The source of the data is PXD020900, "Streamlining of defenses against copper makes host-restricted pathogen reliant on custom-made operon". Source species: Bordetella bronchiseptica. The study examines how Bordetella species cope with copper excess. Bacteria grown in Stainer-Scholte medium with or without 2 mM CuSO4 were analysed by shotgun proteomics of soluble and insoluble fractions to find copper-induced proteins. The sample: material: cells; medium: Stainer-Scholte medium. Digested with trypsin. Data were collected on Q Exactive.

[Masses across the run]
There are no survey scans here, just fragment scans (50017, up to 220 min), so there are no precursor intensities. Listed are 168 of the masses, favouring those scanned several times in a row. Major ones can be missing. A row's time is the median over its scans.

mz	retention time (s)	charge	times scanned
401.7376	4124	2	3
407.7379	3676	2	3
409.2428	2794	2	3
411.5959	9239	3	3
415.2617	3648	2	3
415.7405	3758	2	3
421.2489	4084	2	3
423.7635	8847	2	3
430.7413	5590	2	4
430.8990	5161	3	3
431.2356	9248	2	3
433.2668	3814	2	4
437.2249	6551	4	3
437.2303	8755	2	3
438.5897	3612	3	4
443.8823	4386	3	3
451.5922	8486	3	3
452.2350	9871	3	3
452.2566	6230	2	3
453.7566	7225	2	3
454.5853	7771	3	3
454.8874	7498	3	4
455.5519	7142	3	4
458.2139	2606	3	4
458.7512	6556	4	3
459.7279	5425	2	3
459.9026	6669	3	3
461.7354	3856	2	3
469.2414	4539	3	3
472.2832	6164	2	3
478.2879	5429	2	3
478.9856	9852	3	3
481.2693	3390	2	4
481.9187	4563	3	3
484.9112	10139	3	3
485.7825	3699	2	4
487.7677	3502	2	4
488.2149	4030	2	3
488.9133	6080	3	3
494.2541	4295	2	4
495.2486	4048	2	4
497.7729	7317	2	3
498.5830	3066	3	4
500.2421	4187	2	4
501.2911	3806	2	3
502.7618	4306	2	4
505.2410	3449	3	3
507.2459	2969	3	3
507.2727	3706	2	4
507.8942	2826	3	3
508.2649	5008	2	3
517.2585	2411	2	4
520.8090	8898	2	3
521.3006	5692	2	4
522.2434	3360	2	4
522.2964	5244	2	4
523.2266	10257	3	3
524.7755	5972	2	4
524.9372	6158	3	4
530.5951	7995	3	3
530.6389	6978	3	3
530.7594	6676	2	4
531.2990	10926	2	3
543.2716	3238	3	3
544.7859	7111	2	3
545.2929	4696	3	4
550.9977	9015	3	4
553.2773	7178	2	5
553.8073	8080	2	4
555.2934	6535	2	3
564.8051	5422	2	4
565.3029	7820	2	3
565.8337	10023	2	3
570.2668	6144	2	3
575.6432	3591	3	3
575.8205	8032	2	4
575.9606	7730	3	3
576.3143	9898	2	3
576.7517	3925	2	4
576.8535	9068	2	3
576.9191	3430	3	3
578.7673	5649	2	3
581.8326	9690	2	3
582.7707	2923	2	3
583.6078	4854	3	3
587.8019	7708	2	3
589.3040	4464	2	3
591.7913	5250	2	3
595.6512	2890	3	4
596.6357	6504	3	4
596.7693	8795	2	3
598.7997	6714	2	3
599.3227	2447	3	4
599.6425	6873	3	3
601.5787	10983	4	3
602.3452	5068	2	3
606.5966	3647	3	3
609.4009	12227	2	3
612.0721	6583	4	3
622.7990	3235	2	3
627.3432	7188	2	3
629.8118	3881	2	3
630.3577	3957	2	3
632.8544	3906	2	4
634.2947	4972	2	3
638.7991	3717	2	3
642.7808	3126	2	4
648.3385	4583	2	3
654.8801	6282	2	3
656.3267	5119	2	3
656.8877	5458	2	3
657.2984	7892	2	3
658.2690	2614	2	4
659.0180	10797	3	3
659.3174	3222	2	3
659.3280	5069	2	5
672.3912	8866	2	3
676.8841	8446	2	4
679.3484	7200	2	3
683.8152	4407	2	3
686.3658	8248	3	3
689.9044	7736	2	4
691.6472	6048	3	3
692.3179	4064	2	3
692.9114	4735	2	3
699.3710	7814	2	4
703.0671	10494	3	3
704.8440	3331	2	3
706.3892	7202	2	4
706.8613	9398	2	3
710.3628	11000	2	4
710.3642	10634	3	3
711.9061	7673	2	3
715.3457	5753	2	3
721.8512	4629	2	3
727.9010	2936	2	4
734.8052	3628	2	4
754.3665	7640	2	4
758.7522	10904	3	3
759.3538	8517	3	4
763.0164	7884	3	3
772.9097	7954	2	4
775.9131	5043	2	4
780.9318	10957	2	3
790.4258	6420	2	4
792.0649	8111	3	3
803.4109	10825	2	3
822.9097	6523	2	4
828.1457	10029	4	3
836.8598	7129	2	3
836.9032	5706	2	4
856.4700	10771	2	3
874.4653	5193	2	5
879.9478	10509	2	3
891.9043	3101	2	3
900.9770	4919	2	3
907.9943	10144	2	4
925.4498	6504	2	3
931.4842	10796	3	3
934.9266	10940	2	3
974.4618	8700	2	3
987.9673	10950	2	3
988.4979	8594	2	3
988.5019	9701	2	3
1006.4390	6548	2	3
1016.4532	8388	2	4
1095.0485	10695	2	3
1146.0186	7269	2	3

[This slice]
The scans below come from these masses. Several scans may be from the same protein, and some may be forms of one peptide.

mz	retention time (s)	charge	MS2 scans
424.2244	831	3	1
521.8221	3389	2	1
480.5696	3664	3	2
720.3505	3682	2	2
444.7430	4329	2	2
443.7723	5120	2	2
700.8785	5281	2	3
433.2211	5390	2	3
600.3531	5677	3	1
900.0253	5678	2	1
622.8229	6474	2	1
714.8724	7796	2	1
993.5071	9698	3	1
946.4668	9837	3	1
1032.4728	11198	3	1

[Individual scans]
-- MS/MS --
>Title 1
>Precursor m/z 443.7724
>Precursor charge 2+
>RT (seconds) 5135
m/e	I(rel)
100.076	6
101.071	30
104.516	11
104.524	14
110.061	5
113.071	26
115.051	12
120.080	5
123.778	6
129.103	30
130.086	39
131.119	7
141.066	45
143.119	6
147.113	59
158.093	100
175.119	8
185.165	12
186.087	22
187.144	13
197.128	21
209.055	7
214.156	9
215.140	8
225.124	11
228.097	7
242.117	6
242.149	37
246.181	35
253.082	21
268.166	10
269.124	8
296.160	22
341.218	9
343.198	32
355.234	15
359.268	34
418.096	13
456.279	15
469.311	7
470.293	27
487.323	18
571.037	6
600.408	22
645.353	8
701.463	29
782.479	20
Candidate peptides: {"NATLQLVK": "99%"}
Matched peaks: y1 (147.113), y2 (246.181), y3 (359.268), y4 (487.323), y5 (600.408), y6 (701.463), b2 (186.087), y1-H2O (129.103), y1-NH3 (130.086), y4-H2O (469.311), y4-NH3 (470.293), b3-H2O (269.124), a2 (158.093), internal TL-CO (187.144), internal TL-H2O (197.128), internal LQ-CO (214.156), internal TL (215.140), internal LQ (242.149), internal QLV (341.218), internal TLQ (343.198), internal LQL (355.234), internal TLQL (456.279), imm(Q) (101.071)

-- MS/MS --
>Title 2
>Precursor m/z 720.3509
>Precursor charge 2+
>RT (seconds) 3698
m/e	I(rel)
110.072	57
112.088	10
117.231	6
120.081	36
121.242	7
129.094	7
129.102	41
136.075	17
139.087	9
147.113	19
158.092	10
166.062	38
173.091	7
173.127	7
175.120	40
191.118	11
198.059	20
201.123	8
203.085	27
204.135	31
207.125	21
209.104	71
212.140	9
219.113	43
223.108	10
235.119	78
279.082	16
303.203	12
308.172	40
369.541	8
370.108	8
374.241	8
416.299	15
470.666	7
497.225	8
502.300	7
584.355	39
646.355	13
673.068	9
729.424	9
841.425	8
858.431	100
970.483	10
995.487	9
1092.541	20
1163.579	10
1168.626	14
Candidate peptides: {"FAEPHPDDDKIR": "99%"}
Matched peaks: y1 (175.120), y3 (416.299), y5 (646.355), y7 (858.431), y8 (995.487), y9 (1092.541), b2 (219.113), y1-NH3 (158.092), a2 (191.118), imm(H) (110.072), imm(R-NH3) (112.088), imm(F) (120.081)

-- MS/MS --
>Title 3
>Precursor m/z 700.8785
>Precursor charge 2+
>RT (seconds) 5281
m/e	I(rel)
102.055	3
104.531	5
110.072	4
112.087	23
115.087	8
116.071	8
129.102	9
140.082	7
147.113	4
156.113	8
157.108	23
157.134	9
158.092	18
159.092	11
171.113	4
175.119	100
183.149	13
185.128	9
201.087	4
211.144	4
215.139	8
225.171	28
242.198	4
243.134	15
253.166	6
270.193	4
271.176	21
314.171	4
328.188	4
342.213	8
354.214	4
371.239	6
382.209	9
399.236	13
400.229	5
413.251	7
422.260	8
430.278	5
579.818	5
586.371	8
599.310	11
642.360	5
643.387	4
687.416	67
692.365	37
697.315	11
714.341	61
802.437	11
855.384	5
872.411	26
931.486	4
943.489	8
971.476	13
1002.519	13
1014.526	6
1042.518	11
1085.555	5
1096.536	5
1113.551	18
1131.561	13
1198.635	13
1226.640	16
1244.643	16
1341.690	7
Candidate peptides: {"RIEAEDTGVAALR": "99%"}
Matched peaks: y1 (175.119), y4 (430.278), y6 (586.371), y7 (687.416), y8 (802.437), y9 (931.486), y10 (1002.519), y11 (1131.561), y12 (1244.643), b2 (270.193), b3 (399.236), b5 (599.310), b6 (714.341), b8 (872.411), b9 (971.476), b10 (1042.518), b11 (1113.551), b12 (1226.640), y1-H2O (157.108), y1-NH3 (158.092), y2-NH3 (271.176), y3-NH3 (342.213), y4-NH3 (413.251), b2-NH3 (253.166), b3-NH3 (382.209), b6-NH3 (697.315), b8-NH3 (855.384), b11-NH3 (1096.536), a2 (242.198), a3 (371.239), a9 (943.489), a10 (1014.526), a11 (1085.555), precursor-NH3++ (692.365), internal AL-CO (157.134), internal VA (171.113), internal AL (185.128), internal EA (201.087), internal IE-CO (215.139), internal IE (243.134), internal IEA (314.171), imm(E) (102.055), imm(R-NH3) (112.087)

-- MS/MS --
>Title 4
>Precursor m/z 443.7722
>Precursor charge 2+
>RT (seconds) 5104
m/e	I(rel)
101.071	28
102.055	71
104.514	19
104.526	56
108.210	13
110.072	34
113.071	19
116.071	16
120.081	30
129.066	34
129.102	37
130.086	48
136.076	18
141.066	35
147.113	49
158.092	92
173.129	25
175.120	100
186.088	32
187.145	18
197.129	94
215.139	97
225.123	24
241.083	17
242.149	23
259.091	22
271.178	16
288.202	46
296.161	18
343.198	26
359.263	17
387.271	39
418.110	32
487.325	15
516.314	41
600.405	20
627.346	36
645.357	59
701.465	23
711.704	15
Same precursor as scan 1. Recurring here: that scan's b2, y1, y3, y4, y5 and y6.
Candidate peptides: {"NATLQLVK": "99%"}
Matched peaks: y1 (147.113), y3 (359.263), y4 (487.325), y5 (600.405), y6 (701.465), b2 (186.088), y1-H2O (129.102), y1-NH3 (130.086), a2 (158.092), internal TLQ (343.198), imm(Q) (101.071)

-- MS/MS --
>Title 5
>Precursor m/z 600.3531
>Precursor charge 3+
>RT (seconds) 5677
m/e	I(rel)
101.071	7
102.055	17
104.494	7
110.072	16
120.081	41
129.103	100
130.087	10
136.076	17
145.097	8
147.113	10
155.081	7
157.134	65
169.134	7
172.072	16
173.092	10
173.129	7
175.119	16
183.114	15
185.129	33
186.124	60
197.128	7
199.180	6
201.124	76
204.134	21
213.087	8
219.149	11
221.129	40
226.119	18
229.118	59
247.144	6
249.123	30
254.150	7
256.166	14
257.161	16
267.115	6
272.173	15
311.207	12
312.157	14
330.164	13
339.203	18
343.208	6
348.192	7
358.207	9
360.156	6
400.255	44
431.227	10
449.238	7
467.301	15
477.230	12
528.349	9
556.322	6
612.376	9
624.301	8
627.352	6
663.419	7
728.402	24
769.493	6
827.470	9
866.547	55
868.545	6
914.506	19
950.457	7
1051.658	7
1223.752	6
Candidate peptides: {"VETFVTAGKPGAIKPVGK": "99%"}
Matched peaks: y1 (147.113), y2 (204.134), y4 (400.255), y5 (528.349), y8 (769.493), y9 (866.547), y11 (1051.658), y13 (1223.752), y13++ (612.376), b2 (229.118), b3 (330.164), b4 (477.230), y1-H2O (129.103), y1-NH3 (130.087), y2-H2O (186.124), y5-NH3++ (256.166), b3-H2O (312.157), b13-H2O++ (627.352), a2 (201.124), a4 (449.238), internal PGA (226.119), internal PVG (254.150), internal AGK (257.161), internal PGAI (339.203), internal TFV (348.192), internal TAGK (358.207), internal PGAIK (467.301), imm(E) (102.055), imm(F) (120.081)
Probably co-isolated: GNISVTANVAPR (2+), giving b2 (172.072), y1 (175.119), y2 (272.173), y3 (343.208), y5 (556.322), y7 (728.402), y8 (827.470), y9 (914.506)

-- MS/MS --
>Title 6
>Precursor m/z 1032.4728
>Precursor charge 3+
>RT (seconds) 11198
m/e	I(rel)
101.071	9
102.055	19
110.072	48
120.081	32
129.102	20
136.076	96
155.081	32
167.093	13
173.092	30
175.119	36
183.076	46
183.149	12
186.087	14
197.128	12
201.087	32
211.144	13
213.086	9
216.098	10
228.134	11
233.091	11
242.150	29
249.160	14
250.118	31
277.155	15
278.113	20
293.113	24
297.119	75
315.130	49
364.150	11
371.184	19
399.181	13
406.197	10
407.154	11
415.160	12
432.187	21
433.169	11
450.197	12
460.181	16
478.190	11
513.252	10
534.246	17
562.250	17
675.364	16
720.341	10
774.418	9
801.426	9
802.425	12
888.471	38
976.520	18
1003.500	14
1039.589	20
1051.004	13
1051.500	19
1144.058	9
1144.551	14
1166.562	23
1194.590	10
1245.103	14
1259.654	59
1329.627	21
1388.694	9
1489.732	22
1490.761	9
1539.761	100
Candidate peptides: {"EANYETTSVYGFGHPLYYDNVINC[+57.0215]LR": "99%"}
Matched peaks: y1 (175.119), y5 (675.364), y7 (888.471), y8 (1003.500), y9 (1166.562), y10 (1329.627), y12 (1539.761), y17++ (1051.004), y19++ (1144.058), y21++ (1245.103), b2 (201.087), b3 (315.130), b4 (478.190), b2-H2O (183.076), b3-H2O (297.119), b4-H2O (460.181), a1 (102.055), a2 (173.092), a4 (450.197), internal PL-CO (183.149), internal AN (186.087), internal PL (211.144), internal IN (228.134), internal LY-CO (249.160), internal NY-CO (250.118), internal LY (277.155), internal NY (278.113), internal YE (293.113), internal NYE (407.154), imm(H) (110.072), imm(F) (120.081), imm(Y) (136.076), y17++ 13C (1051.500), y19++ 13C (1144.551)

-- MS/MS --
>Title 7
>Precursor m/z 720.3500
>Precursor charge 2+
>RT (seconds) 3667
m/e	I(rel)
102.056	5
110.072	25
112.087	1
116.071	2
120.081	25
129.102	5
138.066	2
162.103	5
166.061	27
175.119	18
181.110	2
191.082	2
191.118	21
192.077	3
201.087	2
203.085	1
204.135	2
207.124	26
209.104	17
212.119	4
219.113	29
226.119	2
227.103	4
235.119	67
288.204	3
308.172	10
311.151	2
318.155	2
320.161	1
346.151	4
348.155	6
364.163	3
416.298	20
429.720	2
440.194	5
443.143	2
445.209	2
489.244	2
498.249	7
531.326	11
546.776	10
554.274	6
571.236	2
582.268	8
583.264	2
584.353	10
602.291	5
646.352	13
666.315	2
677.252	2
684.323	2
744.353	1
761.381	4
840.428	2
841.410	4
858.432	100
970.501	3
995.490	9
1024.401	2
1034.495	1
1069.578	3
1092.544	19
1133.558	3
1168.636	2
The same precursor as scan 2. Recurring here: that scan's b2, y1, y3, y5, y7, y8 and y9.
Candidate peptides: {"FAEPHPDDDKIR": "99%"}
Matched peaks: y1 (175.119), y2 (288.204), y3 (416.298), y4 (531.326), y5 (646.352), y6 (761.381), y7 (858.432), y7++ (429.720), y8 (995.490), y8++ (498.249), y9 (1092.544), y9++ (546.776), b2 (219.113), b3 (348.155), b4 (445.209), b5 (582.268), b9 (1024.401), y6-NH3 (744.353), y7-H2O (840.428), y7-NH3 (841.410), y8-H2O++ (489.244), y10-H2O++ (602.291), a2 (191.118), a3 (320.161), a5 (554.274), internal AE (201.087), internal PH-CO (207.124), internal EP (227.103), internal PH (235.119), internal EPH-H2O (346.151), internal EPH (364.163), internal PDDD (443.143), internal PDDDK (571.236), internal PHPDDD (677.252), internal PDDDKI (684.323), imm(E) (102.056), imm(H) (110.072), imm(R-NH3) (112.087), imm(F) (120.081)

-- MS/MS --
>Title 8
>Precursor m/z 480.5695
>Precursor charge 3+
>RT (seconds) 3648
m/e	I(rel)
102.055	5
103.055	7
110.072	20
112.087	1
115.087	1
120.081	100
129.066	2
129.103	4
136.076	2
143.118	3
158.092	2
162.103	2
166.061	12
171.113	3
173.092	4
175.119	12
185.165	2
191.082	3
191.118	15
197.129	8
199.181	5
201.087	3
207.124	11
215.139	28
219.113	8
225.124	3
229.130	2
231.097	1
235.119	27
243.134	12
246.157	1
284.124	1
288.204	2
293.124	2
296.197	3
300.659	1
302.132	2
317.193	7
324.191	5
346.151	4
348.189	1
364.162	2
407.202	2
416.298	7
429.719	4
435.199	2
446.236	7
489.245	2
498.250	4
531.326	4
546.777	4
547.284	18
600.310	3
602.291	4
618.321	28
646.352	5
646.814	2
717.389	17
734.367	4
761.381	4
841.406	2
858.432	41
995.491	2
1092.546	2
Same neutral mass as scan 2, at another charge. The peaks in common include that scan's b2, y1, y3, y5, y7, y8 and y9.
Candidate peptides: {"FAEPHPDDDKIR": "99%"}
Matched peaks: y1 (175.119), y2 (288.204), y3 (416.298), y4 (531.326), y5 (646.352), y6 (761.381), y7 (858.432), y7++ (429.719), y8 (995.491), y8++ (498.250), y9 (1092.546), y9++ (546.777), y11++ (646.814), b2 (219.113), y1-NH3 (158.092), y7-NH3 (841.406), y8-H2O++ (489.245), y10-H2O++ (602.291), a2 (191.118), internal AE-CO (173.092), internal AE (201.087), internal PH-CO (207.124), internal PH (235.119), internal EPH-H2O (346.151), internal EPH (364.162), internal AEPH (435.199), imm(E) (102.055), imm(H) (110.072), imm(R-NH3) (112.087), imm(F) (120.081)
Probably co-isolated: ELVATEAAR (2+), giving b2 (243.134), y2 (246.157), y3 (317.193), y4 (446.236), y5 (547.284), y6 (618.321), y7 (717.389)

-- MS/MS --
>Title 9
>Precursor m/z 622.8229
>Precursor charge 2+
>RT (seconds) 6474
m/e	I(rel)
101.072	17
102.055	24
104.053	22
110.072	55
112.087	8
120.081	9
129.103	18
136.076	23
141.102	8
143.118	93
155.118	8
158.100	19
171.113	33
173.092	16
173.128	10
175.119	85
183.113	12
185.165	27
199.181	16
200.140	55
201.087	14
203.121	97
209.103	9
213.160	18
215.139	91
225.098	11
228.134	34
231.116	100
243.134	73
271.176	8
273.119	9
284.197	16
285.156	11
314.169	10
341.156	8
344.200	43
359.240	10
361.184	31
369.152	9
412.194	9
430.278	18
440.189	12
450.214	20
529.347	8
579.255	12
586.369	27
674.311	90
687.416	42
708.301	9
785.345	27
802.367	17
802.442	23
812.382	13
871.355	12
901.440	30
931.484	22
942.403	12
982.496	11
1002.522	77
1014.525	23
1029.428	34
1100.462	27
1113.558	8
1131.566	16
Relative to scan 3, the neutral mass is about 156.11 Da lighter. The peaks in common include scan 3's y1, y4, y6, y7, y8, y9, y10 and y11.
Candidate peptides: {"IEAEDTGVAALR": "90%"}
Matched peaks: y1 (175.119), y3 (359.240), y4 (430.278), y5 (529.347), y6 (586.369), y7 (687.416), y8 (802.442), y9 (931.484), y10 (1002.522), y11 (1131.566), b2 (243.134), b3 (314.169), y2-NH3 (271.176), y11-H2O (1113.558), a2 (215.139), internal GVA (228.134), imm(E) (102.055), imm(R-NH3) (112.087)
Probably co-isolated: GIILSGSHASAYEEGSMR (3+), giving b2 (171.113), b3 (284.197), y4 (450.214), y5 (579.255), y6 (708.301), y8 (942.403), y9 (1029.428), y10 (1100.462)

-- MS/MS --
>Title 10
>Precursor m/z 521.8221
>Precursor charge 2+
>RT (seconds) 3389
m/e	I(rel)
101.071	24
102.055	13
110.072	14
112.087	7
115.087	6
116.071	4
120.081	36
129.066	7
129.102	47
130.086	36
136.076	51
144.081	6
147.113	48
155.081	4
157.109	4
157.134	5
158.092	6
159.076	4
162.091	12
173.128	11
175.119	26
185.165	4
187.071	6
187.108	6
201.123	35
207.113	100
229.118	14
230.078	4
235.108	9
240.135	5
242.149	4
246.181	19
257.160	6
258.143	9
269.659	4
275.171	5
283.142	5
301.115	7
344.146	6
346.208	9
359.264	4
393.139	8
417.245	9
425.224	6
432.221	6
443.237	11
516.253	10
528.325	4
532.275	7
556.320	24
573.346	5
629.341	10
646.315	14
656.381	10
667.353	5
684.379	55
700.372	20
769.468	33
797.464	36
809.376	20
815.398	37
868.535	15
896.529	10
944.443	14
Relative to scan 1, the neutral mass is about 156.10 Da heavier. Recurring here: that scan's y1, y2 and y3.
Candidate peptides: {"RNATLQLVK": "99%"}
Matched peaks: y1 (147.113), y2 (246.181), y3 (359.264), b4 (443.237), b5 (556.320), b6 (684.379), b7 (797.464), b8 (896.529), y1-H2O (129.102), y1-NH3 (130.086), b4-H2O (425.224), b5-H2O++ (269.659), b6-NH3 (667.353), a5 (528.325), a6 (656.381), a7 (769.468), a8 (868.535), imm(Q) (101.071), imm(R-NH3) (112.087)
Probably co-isolated: SFYNDAAQK (2+), giving b2 (235.108), y2 (275.171), y3 (346.208), y4 (417.245), y5 (532.275), y6 (646.315), y7 (809.376)

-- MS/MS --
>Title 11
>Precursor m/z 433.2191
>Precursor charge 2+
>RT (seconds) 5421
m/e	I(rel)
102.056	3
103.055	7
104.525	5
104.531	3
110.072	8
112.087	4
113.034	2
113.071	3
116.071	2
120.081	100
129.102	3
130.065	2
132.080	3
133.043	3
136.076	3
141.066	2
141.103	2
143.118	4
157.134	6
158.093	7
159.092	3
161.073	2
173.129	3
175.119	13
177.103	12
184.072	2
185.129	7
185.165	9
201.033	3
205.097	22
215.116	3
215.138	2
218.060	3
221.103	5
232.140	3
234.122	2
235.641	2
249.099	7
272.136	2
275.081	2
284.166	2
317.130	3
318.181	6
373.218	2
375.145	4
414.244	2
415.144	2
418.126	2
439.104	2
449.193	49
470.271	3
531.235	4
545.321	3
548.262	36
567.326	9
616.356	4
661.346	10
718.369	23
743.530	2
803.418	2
Candidate peptides: {"FGLVGC[+57.0215]GR": "99%"}
Matched peaks: y1 (175.119), y2 (232.140), y4 (449.193), y5 (548.262), y6 (661.346), y7 (718.369), b2 (205.097), b3 (318.181), y1-NH3 (158.093), y2-NH3 (215.116), y3-NH3 (375.145), y5-NH3 (531.235), a2 (177.103), internal GC[+57.0215] (218.060), internal GC[+57.0215]G (275.081), internal VGC[+57.0215] (317.130), imm(R-NH3) (112.087), imm(F) (120.081), imm(C(cam)) (133.043)

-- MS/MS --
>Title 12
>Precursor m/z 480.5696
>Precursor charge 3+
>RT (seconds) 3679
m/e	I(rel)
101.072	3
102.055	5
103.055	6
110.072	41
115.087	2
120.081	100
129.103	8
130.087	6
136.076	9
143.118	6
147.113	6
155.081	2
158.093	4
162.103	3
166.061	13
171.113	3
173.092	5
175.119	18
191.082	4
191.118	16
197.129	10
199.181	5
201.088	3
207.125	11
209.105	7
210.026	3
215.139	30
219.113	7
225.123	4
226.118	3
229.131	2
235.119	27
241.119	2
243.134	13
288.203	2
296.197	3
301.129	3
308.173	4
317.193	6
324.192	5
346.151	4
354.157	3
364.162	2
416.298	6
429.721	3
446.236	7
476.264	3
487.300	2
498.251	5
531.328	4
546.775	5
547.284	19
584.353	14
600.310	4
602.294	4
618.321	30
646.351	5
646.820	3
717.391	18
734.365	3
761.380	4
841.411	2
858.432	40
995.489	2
Same neutral mass as scan 2, in a different charge state and at about the same time. Shared peaks include scan 2's b2, y1, y3, y5, y7 and y8.
Candidate peptides: {"FAEPHPDDDKIR": "99%"}
Matched peaks: y1 (175.119), y2 (288.203), y3 (416.298), y4 (531.328), y5 (646.351), y6 (761.380), y7 (858.432), y7++ (429.721), y8 (995.489), y8++ (498.251), y9++ (546.775), y11++ (646.820), b2 (219.113), y1-NH3 (158.093), y7-NH3 (841.411), y10-H2O++ (602.294), a2 (191.118), internal AE-CO (173.092), internal AE (201.088), internal PH-CO (207.125), internal PH (235.119), internal EPH-H2O (346.151), internal EPH (364.162), imm(E) (102.055), imm(H) (110.072), imm(F) (120.081)
Probably co-isolated: ELVATEAAR (2+), giving b2 (243.134), y3 (317.193), y4 (446.236), y5 (547.284), y6 (618.321), y7 (717.391)

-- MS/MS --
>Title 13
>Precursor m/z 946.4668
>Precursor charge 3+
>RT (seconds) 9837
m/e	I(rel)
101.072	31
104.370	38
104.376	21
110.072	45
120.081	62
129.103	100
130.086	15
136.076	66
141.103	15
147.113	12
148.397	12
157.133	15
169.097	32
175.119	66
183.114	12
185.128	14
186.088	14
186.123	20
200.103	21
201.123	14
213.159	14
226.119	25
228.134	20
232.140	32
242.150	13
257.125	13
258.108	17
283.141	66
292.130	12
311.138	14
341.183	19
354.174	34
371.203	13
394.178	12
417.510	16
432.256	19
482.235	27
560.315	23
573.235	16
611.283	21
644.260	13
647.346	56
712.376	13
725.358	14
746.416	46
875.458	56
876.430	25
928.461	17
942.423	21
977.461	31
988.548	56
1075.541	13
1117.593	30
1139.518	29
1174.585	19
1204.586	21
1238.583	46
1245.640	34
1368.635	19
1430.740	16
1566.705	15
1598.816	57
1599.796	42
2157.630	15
Candidate peptides: {"YFGKPEGM[+15.9949]AAAVPANAQELEVSQSLGR at M+1": "85%", "YFGKPEGM[+15.9949]AAAVPAN[+0.9840]AQELEVSQSLGR": "15%"}
Either deamidation, or the instrument picked a heavier isotope.
Matched peaks for the leading candidate: y1 (175.119), y2 (232.140), y4 (432.256), y5 (560.315), y6 (647.346), y7 (746.416), y8 (875.458), y9 (988.548), y10 (1117.593), y11 (1245.640), y13 (1430.740), y15 (1598.816), b2 (311.138), b11 (1139.518), b12 (1238.583), b12-CH4SO (1174.585), b12-NH3++ (611.283), a2 (283.141), internal PA-CO (141.103), internal PA (169.097), internal SL-H2O (183.114), internal AN (186.088), internal GK (186.123), internal AQ (200.103), internal SL (201.123), internal AAV (242.150), internal ANA (257.125), internal QE (258.108), internal PANA (354.174), internal PANAQ (482.235), internal PEGM[+15.9949]AA (573.235), imm(Q) (101.072), imm(F) (120.081), imm(Y) (136.076)

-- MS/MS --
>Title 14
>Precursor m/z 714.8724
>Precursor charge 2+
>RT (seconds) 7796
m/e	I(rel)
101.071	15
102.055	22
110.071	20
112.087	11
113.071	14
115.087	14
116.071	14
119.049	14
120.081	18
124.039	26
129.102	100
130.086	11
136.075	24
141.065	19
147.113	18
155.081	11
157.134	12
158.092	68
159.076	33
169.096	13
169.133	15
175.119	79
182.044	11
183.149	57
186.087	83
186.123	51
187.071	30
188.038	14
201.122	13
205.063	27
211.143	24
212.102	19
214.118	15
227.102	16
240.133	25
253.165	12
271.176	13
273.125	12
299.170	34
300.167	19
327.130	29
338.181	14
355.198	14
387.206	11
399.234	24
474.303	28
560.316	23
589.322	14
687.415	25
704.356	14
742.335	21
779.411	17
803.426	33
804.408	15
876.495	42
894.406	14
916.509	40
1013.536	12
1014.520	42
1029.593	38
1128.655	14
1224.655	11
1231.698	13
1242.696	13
Candidate peptides: none found

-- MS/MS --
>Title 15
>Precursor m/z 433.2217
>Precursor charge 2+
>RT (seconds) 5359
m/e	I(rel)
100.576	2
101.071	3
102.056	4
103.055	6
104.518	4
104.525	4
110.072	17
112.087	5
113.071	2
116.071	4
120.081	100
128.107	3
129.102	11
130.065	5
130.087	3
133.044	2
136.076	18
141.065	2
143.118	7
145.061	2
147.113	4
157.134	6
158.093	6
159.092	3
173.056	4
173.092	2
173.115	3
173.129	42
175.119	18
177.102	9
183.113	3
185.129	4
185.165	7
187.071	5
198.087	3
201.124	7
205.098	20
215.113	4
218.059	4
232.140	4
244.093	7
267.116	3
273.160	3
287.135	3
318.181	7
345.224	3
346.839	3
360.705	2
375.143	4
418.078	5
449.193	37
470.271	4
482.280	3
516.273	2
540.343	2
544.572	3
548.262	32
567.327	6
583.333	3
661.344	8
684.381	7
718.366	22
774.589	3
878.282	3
Same precursor as scan 11. The peaks in common include scan 11's b2, b3, y1, y2, y4, y5, y6 and y7.
Candidate peptides: {"FGLVGC[+57.0215]GR": "99%"}
Matched peaks: y1 (175.119), y2 (232.140), y4 (449.193), y5 (548.262), y6 (661.344), y7 (718.366), b2 (205.098), b3 (318.181), y1-NH3 (158.093), y2-NH3 (215.113), y3-NH3 (375.143), a2 (177.102), internal GC[+57.0215] (218.059), imm(R-NH3) (112.087), imm(F) (120.081), imm(C(cam)) (133.044)
Probably co-isolated: SIADGAVTTHLGR (3+), giving b2 (201.124), y3 (345.224), y4 (482.280), y5 (583.333), y6 (684.381)

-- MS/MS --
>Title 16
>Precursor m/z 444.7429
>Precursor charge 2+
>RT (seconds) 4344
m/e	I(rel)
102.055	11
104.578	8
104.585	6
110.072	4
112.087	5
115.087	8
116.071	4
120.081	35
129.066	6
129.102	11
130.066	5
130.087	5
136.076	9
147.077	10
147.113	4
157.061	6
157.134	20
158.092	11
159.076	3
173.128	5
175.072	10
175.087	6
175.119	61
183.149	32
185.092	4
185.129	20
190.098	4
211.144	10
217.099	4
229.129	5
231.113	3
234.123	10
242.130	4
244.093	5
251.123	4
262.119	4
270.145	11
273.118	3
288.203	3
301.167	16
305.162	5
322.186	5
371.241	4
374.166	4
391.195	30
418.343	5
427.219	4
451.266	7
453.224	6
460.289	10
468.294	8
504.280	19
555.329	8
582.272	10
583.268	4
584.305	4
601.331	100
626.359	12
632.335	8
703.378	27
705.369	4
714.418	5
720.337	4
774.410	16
Candidate peptides: {"SSLPITDR": "99%"}
Matched peaks: y1 (175.119), y3 (391.195), y4 (504.280), y5 (601.331), y5++ (301.167), y6 (714.418), b2 (175.072), y1-NH3 (158.092), y2-NH3 (273.118), y3-NH3 (374.166), y5-NH3 (584.305), b2-H2O (157.061), b3-H2O (270.145), a2 (147.077), internal LP-CO (183.149), internal LP (211.144), internal PITD (427.219), imm(R-NH3) (112.087)

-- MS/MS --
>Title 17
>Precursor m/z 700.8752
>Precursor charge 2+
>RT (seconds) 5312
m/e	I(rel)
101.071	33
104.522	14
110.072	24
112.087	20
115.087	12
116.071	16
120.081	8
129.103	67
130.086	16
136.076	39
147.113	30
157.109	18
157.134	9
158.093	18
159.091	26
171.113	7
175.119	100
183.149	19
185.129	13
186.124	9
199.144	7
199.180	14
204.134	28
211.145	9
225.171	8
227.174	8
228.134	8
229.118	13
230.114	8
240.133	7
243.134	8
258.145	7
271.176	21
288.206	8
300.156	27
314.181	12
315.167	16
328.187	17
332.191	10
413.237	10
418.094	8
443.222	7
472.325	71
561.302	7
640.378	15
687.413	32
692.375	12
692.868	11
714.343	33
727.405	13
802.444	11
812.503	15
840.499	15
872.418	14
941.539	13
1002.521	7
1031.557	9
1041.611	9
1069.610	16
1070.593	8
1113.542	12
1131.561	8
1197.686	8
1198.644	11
Same precursor as scan 3. Shared peaks include scan 3's b6, b8, b11, y1, y7, y8, y10 and y11.
Candidate peptides: {"RIEAEDTGVAALR": "99%"}
Matched peaks: y1 (175.119), y2 (288.206), y7 (687.413), y8 (802.444), y10 (1002.521), y11 (1131.561), b6 (714.343), b8 (872.418), b11 (1113.542), y1-H2O (157.109), y1-NH3 (158.093), y2-NH3 (271.176), precursor-NH3++ (692.375), internal GVA (228.134), internal TGV-H2O (240.133), internal TGV (258.145), imm(R-NH3) (112.087)
Probably co-isolated: RGAILESITQQGK (2+), giving y1 (147.113), y2 (204.134), y3 (332.191), y5 (561.302), b6 (640.378), b8 (840.499), b9 (941.539)

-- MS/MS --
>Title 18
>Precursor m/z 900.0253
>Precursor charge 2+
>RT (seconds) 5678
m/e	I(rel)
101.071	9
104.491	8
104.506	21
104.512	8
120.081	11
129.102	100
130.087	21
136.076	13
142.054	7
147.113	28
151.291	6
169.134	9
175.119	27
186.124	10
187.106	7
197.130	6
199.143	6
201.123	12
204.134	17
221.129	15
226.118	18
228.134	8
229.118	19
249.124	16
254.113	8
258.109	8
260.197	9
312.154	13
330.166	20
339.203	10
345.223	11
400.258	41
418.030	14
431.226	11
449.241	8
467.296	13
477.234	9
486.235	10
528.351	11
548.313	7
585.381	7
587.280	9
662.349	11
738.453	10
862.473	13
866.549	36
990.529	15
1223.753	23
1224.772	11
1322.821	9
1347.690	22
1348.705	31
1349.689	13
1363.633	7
Same neutral mass as scan 5, in a different charge state and at about the same time. Recurring here: that scan's b3, b4, y1, y2, y4, y5, y9 and y13.
Candidate peptides: {"VETFVTAGKPGAIKPVGK": "99%"}
Matched peaks: y1 (147.113), y2 (204.134), y4 (400.258), y5 (528.351), y9 (866.549), y13 (1223.753), y14 (1322.821), b2 (229.118), b3 (330.166), b4 (477.234), y1-H2O (129.102), y1-NH3 (130.087), y2-H2O (186.124), y2-NH3 (187.106), b3-H2O (312.154), a2 (201.123), a4 (449.241), internal PGA (226.118), internal PGAI (339.203), internal PGAIK (467.296), imm(F) (120.081)

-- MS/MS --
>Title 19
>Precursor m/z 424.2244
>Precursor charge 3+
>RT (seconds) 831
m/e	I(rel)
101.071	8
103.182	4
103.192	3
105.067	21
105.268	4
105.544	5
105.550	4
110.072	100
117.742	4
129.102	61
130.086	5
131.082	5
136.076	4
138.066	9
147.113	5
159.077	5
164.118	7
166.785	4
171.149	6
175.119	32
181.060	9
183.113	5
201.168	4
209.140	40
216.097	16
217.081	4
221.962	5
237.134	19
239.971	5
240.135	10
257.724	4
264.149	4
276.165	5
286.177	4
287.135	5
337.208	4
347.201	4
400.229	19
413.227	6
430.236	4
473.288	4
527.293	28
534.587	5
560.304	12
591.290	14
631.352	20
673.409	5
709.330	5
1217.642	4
Candidate peptides: {"HVVSEKPM[+15.9949]ATR": "99%"}
Matched peaks: y1 (175.119), y2 (276.165), y3 (347.201), y5 (591.290), b2 (237.134), y4-CH4SO (430.236), y5-CH4SO (527.293), a2 (209.140), internal VVS (286.177), imm(H) (110.072)

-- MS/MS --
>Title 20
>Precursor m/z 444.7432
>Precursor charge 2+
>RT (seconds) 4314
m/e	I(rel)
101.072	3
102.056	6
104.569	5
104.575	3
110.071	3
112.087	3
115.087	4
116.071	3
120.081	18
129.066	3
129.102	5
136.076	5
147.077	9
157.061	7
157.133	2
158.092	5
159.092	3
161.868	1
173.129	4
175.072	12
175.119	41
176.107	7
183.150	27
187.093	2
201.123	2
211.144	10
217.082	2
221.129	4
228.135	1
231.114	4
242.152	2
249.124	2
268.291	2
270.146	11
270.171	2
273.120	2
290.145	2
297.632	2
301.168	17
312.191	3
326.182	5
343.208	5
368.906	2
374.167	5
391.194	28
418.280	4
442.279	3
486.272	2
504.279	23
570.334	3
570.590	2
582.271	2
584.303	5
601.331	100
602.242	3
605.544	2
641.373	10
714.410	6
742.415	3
The same precursor as scan 16. Recurring here: scan 16's b2, y1, y3, y4, y5, y5++ and y6.
Candidate peptides: {"SSLPITDR": "99%"}
Matched peaks: y1 (175.119), y2 (290.145), y3 (391.194), y4 (504.279), y5 (601.331), y5++ (301.168), y6 (714.410), b2 (175.072), y1-NH3 (158.092), y2-NH3 (273.120), y3-NH3 (374.167), y4-H2O (486.272), y5-NH3 (584.303), b2-H2O (157.061), b3-H2O (270.146), a2 (147.077), internal SL-CO (173.129), internal LP-CO (183.150), internal SL (201.123), internal LP (211.144), internal TD (217.082), internal PIT (312.191), imm(R-NH3) (112.087)

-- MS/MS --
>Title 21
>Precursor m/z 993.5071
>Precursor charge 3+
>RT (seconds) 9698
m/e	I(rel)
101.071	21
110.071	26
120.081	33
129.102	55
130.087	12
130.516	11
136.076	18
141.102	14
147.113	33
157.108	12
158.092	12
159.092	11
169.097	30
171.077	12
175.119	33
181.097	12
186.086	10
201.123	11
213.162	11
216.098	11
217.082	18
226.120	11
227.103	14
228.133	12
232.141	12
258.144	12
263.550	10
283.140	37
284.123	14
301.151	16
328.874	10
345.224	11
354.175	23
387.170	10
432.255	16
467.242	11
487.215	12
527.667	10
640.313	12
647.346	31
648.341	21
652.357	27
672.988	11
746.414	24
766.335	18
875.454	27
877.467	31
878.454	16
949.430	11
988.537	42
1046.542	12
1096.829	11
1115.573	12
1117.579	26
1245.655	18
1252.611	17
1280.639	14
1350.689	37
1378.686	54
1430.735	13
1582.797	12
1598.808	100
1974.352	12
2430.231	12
Candidate peptides: {"RYFGKPEGMAAAVPANAQELEVSQSLGR at M+2": "99%"}
Matched peaks: y1 (175.119), y2 (232.141), y3 (345.224), y4 (432.255), y6 (647.346), y7 (746.414), y8 (875.454), y9 (988.537), y10 (1117.579), y11 (1245.655), y13 (1430.735), y15 (1598.808), b3 (467.242), b5 (652.357), b7 (878.454), b12++ (640.313), b13 (1378.686), y1-H2O (157.108), y1-NH3 (158.092), a13 (1350.689), internal PA-CO (141.102), internal PA (169.097), internal AN (186.086), internal SL (201.123), internal SQ (216.098), internal PE (227.103), internal SLG (258.144), internal PAN (283.140), internal PEG (284.123), internal PANA (354.175), imm(Q) (101.071), imm(F) (120.081), imm(Y) (136.076)

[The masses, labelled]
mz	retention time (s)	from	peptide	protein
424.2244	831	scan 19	HVVSEKPM[+15.9949]ATR	Oxidoreductase, NAD-binding domain protein (A0ABR4RGN3)
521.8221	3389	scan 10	RNATLQLVK	Oxidoreductase, NAD-binding domain protein (A0ABR4RGN3)
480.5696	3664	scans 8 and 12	FAEPHPDDDKIR	Oxidoreductase, NAD-binding domain protein (A0ABR4RGN3)
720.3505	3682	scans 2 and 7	FAEPHPDDDKIR	Oxidoreductase, NAD-binding domain protein (A0ABR4RGN3)
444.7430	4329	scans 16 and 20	SSLPITDR	Oxidoreductase, NAD-binding domain protein (A0ABR4RGN3)
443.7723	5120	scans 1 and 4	NATLQLVK	Oxidoreductase, NAD-binding domain protein (A0ABR4RGN3)
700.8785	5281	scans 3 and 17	RIEAEDTGVAALR	Oxidoreductase, NAD-binding domain protein (A0ABR4RGN3)
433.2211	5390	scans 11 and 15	FGLVGC[+57.0215]GR	Oxidoreductase, NAD-binding domain protein (A0ABR4RGN3)
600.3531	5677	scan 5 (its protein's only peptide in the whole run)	VETFVTAGKPGAIKPVGK	PF10670 domain protein (A0ABR4RAD0) (rests on one peptide)
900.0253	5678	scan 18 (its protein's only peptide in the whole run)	VETFVTAGKPGAIKPVGK	PF10670 domain protein (A0ABR4RAD0) (rests on one peptide)
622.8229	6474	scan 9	IEAEDTGVAALR	Oxidoreductase, NAD-binding domain protein (A0ABR4RGN3)
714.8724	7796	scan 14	not assigned	-
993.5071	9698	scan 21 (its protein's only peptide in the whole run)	RYFGKPEGMAAAVPANAQELEVSQSLGR at M+2	PF10670 domain protein (A0ABR4RAD0) (rests on one peptide)
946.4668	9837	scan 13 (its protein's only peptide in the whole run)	YFGKPEGM[+15.9949]AAAVPANAQELEVSQSLGR at M+1	PF10670 domain protein (A0ABR4RAD0) (rests on one peptide)
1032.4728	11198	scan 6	EANYETTSVYGFGHPLYYDNVINC[+57.0215]LR	Oxidoreductase, NAD-binding domain protein (A0ABR4RGN3)

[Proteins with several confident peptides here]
- Scans 1, 2, 3, 4, 6, 7, 8, 9, 10, 11, 12, 15, 16, 17, 19 and 20: 9 peptides of Oxidoreductase, NAD-binding domain protein (L490_5013, A0ABR4RGN3). These scans cover residues 2-9, 13-20, 98-108, 134-142, 216-228 and 276-313 of its 350 residues.
- Scans 5, 13, 18 and 21: 3 peptides of PF10670 domain protein (L490_3120, A0ABR4RAD0). These scans cover residues 118-163 of its 266 residues.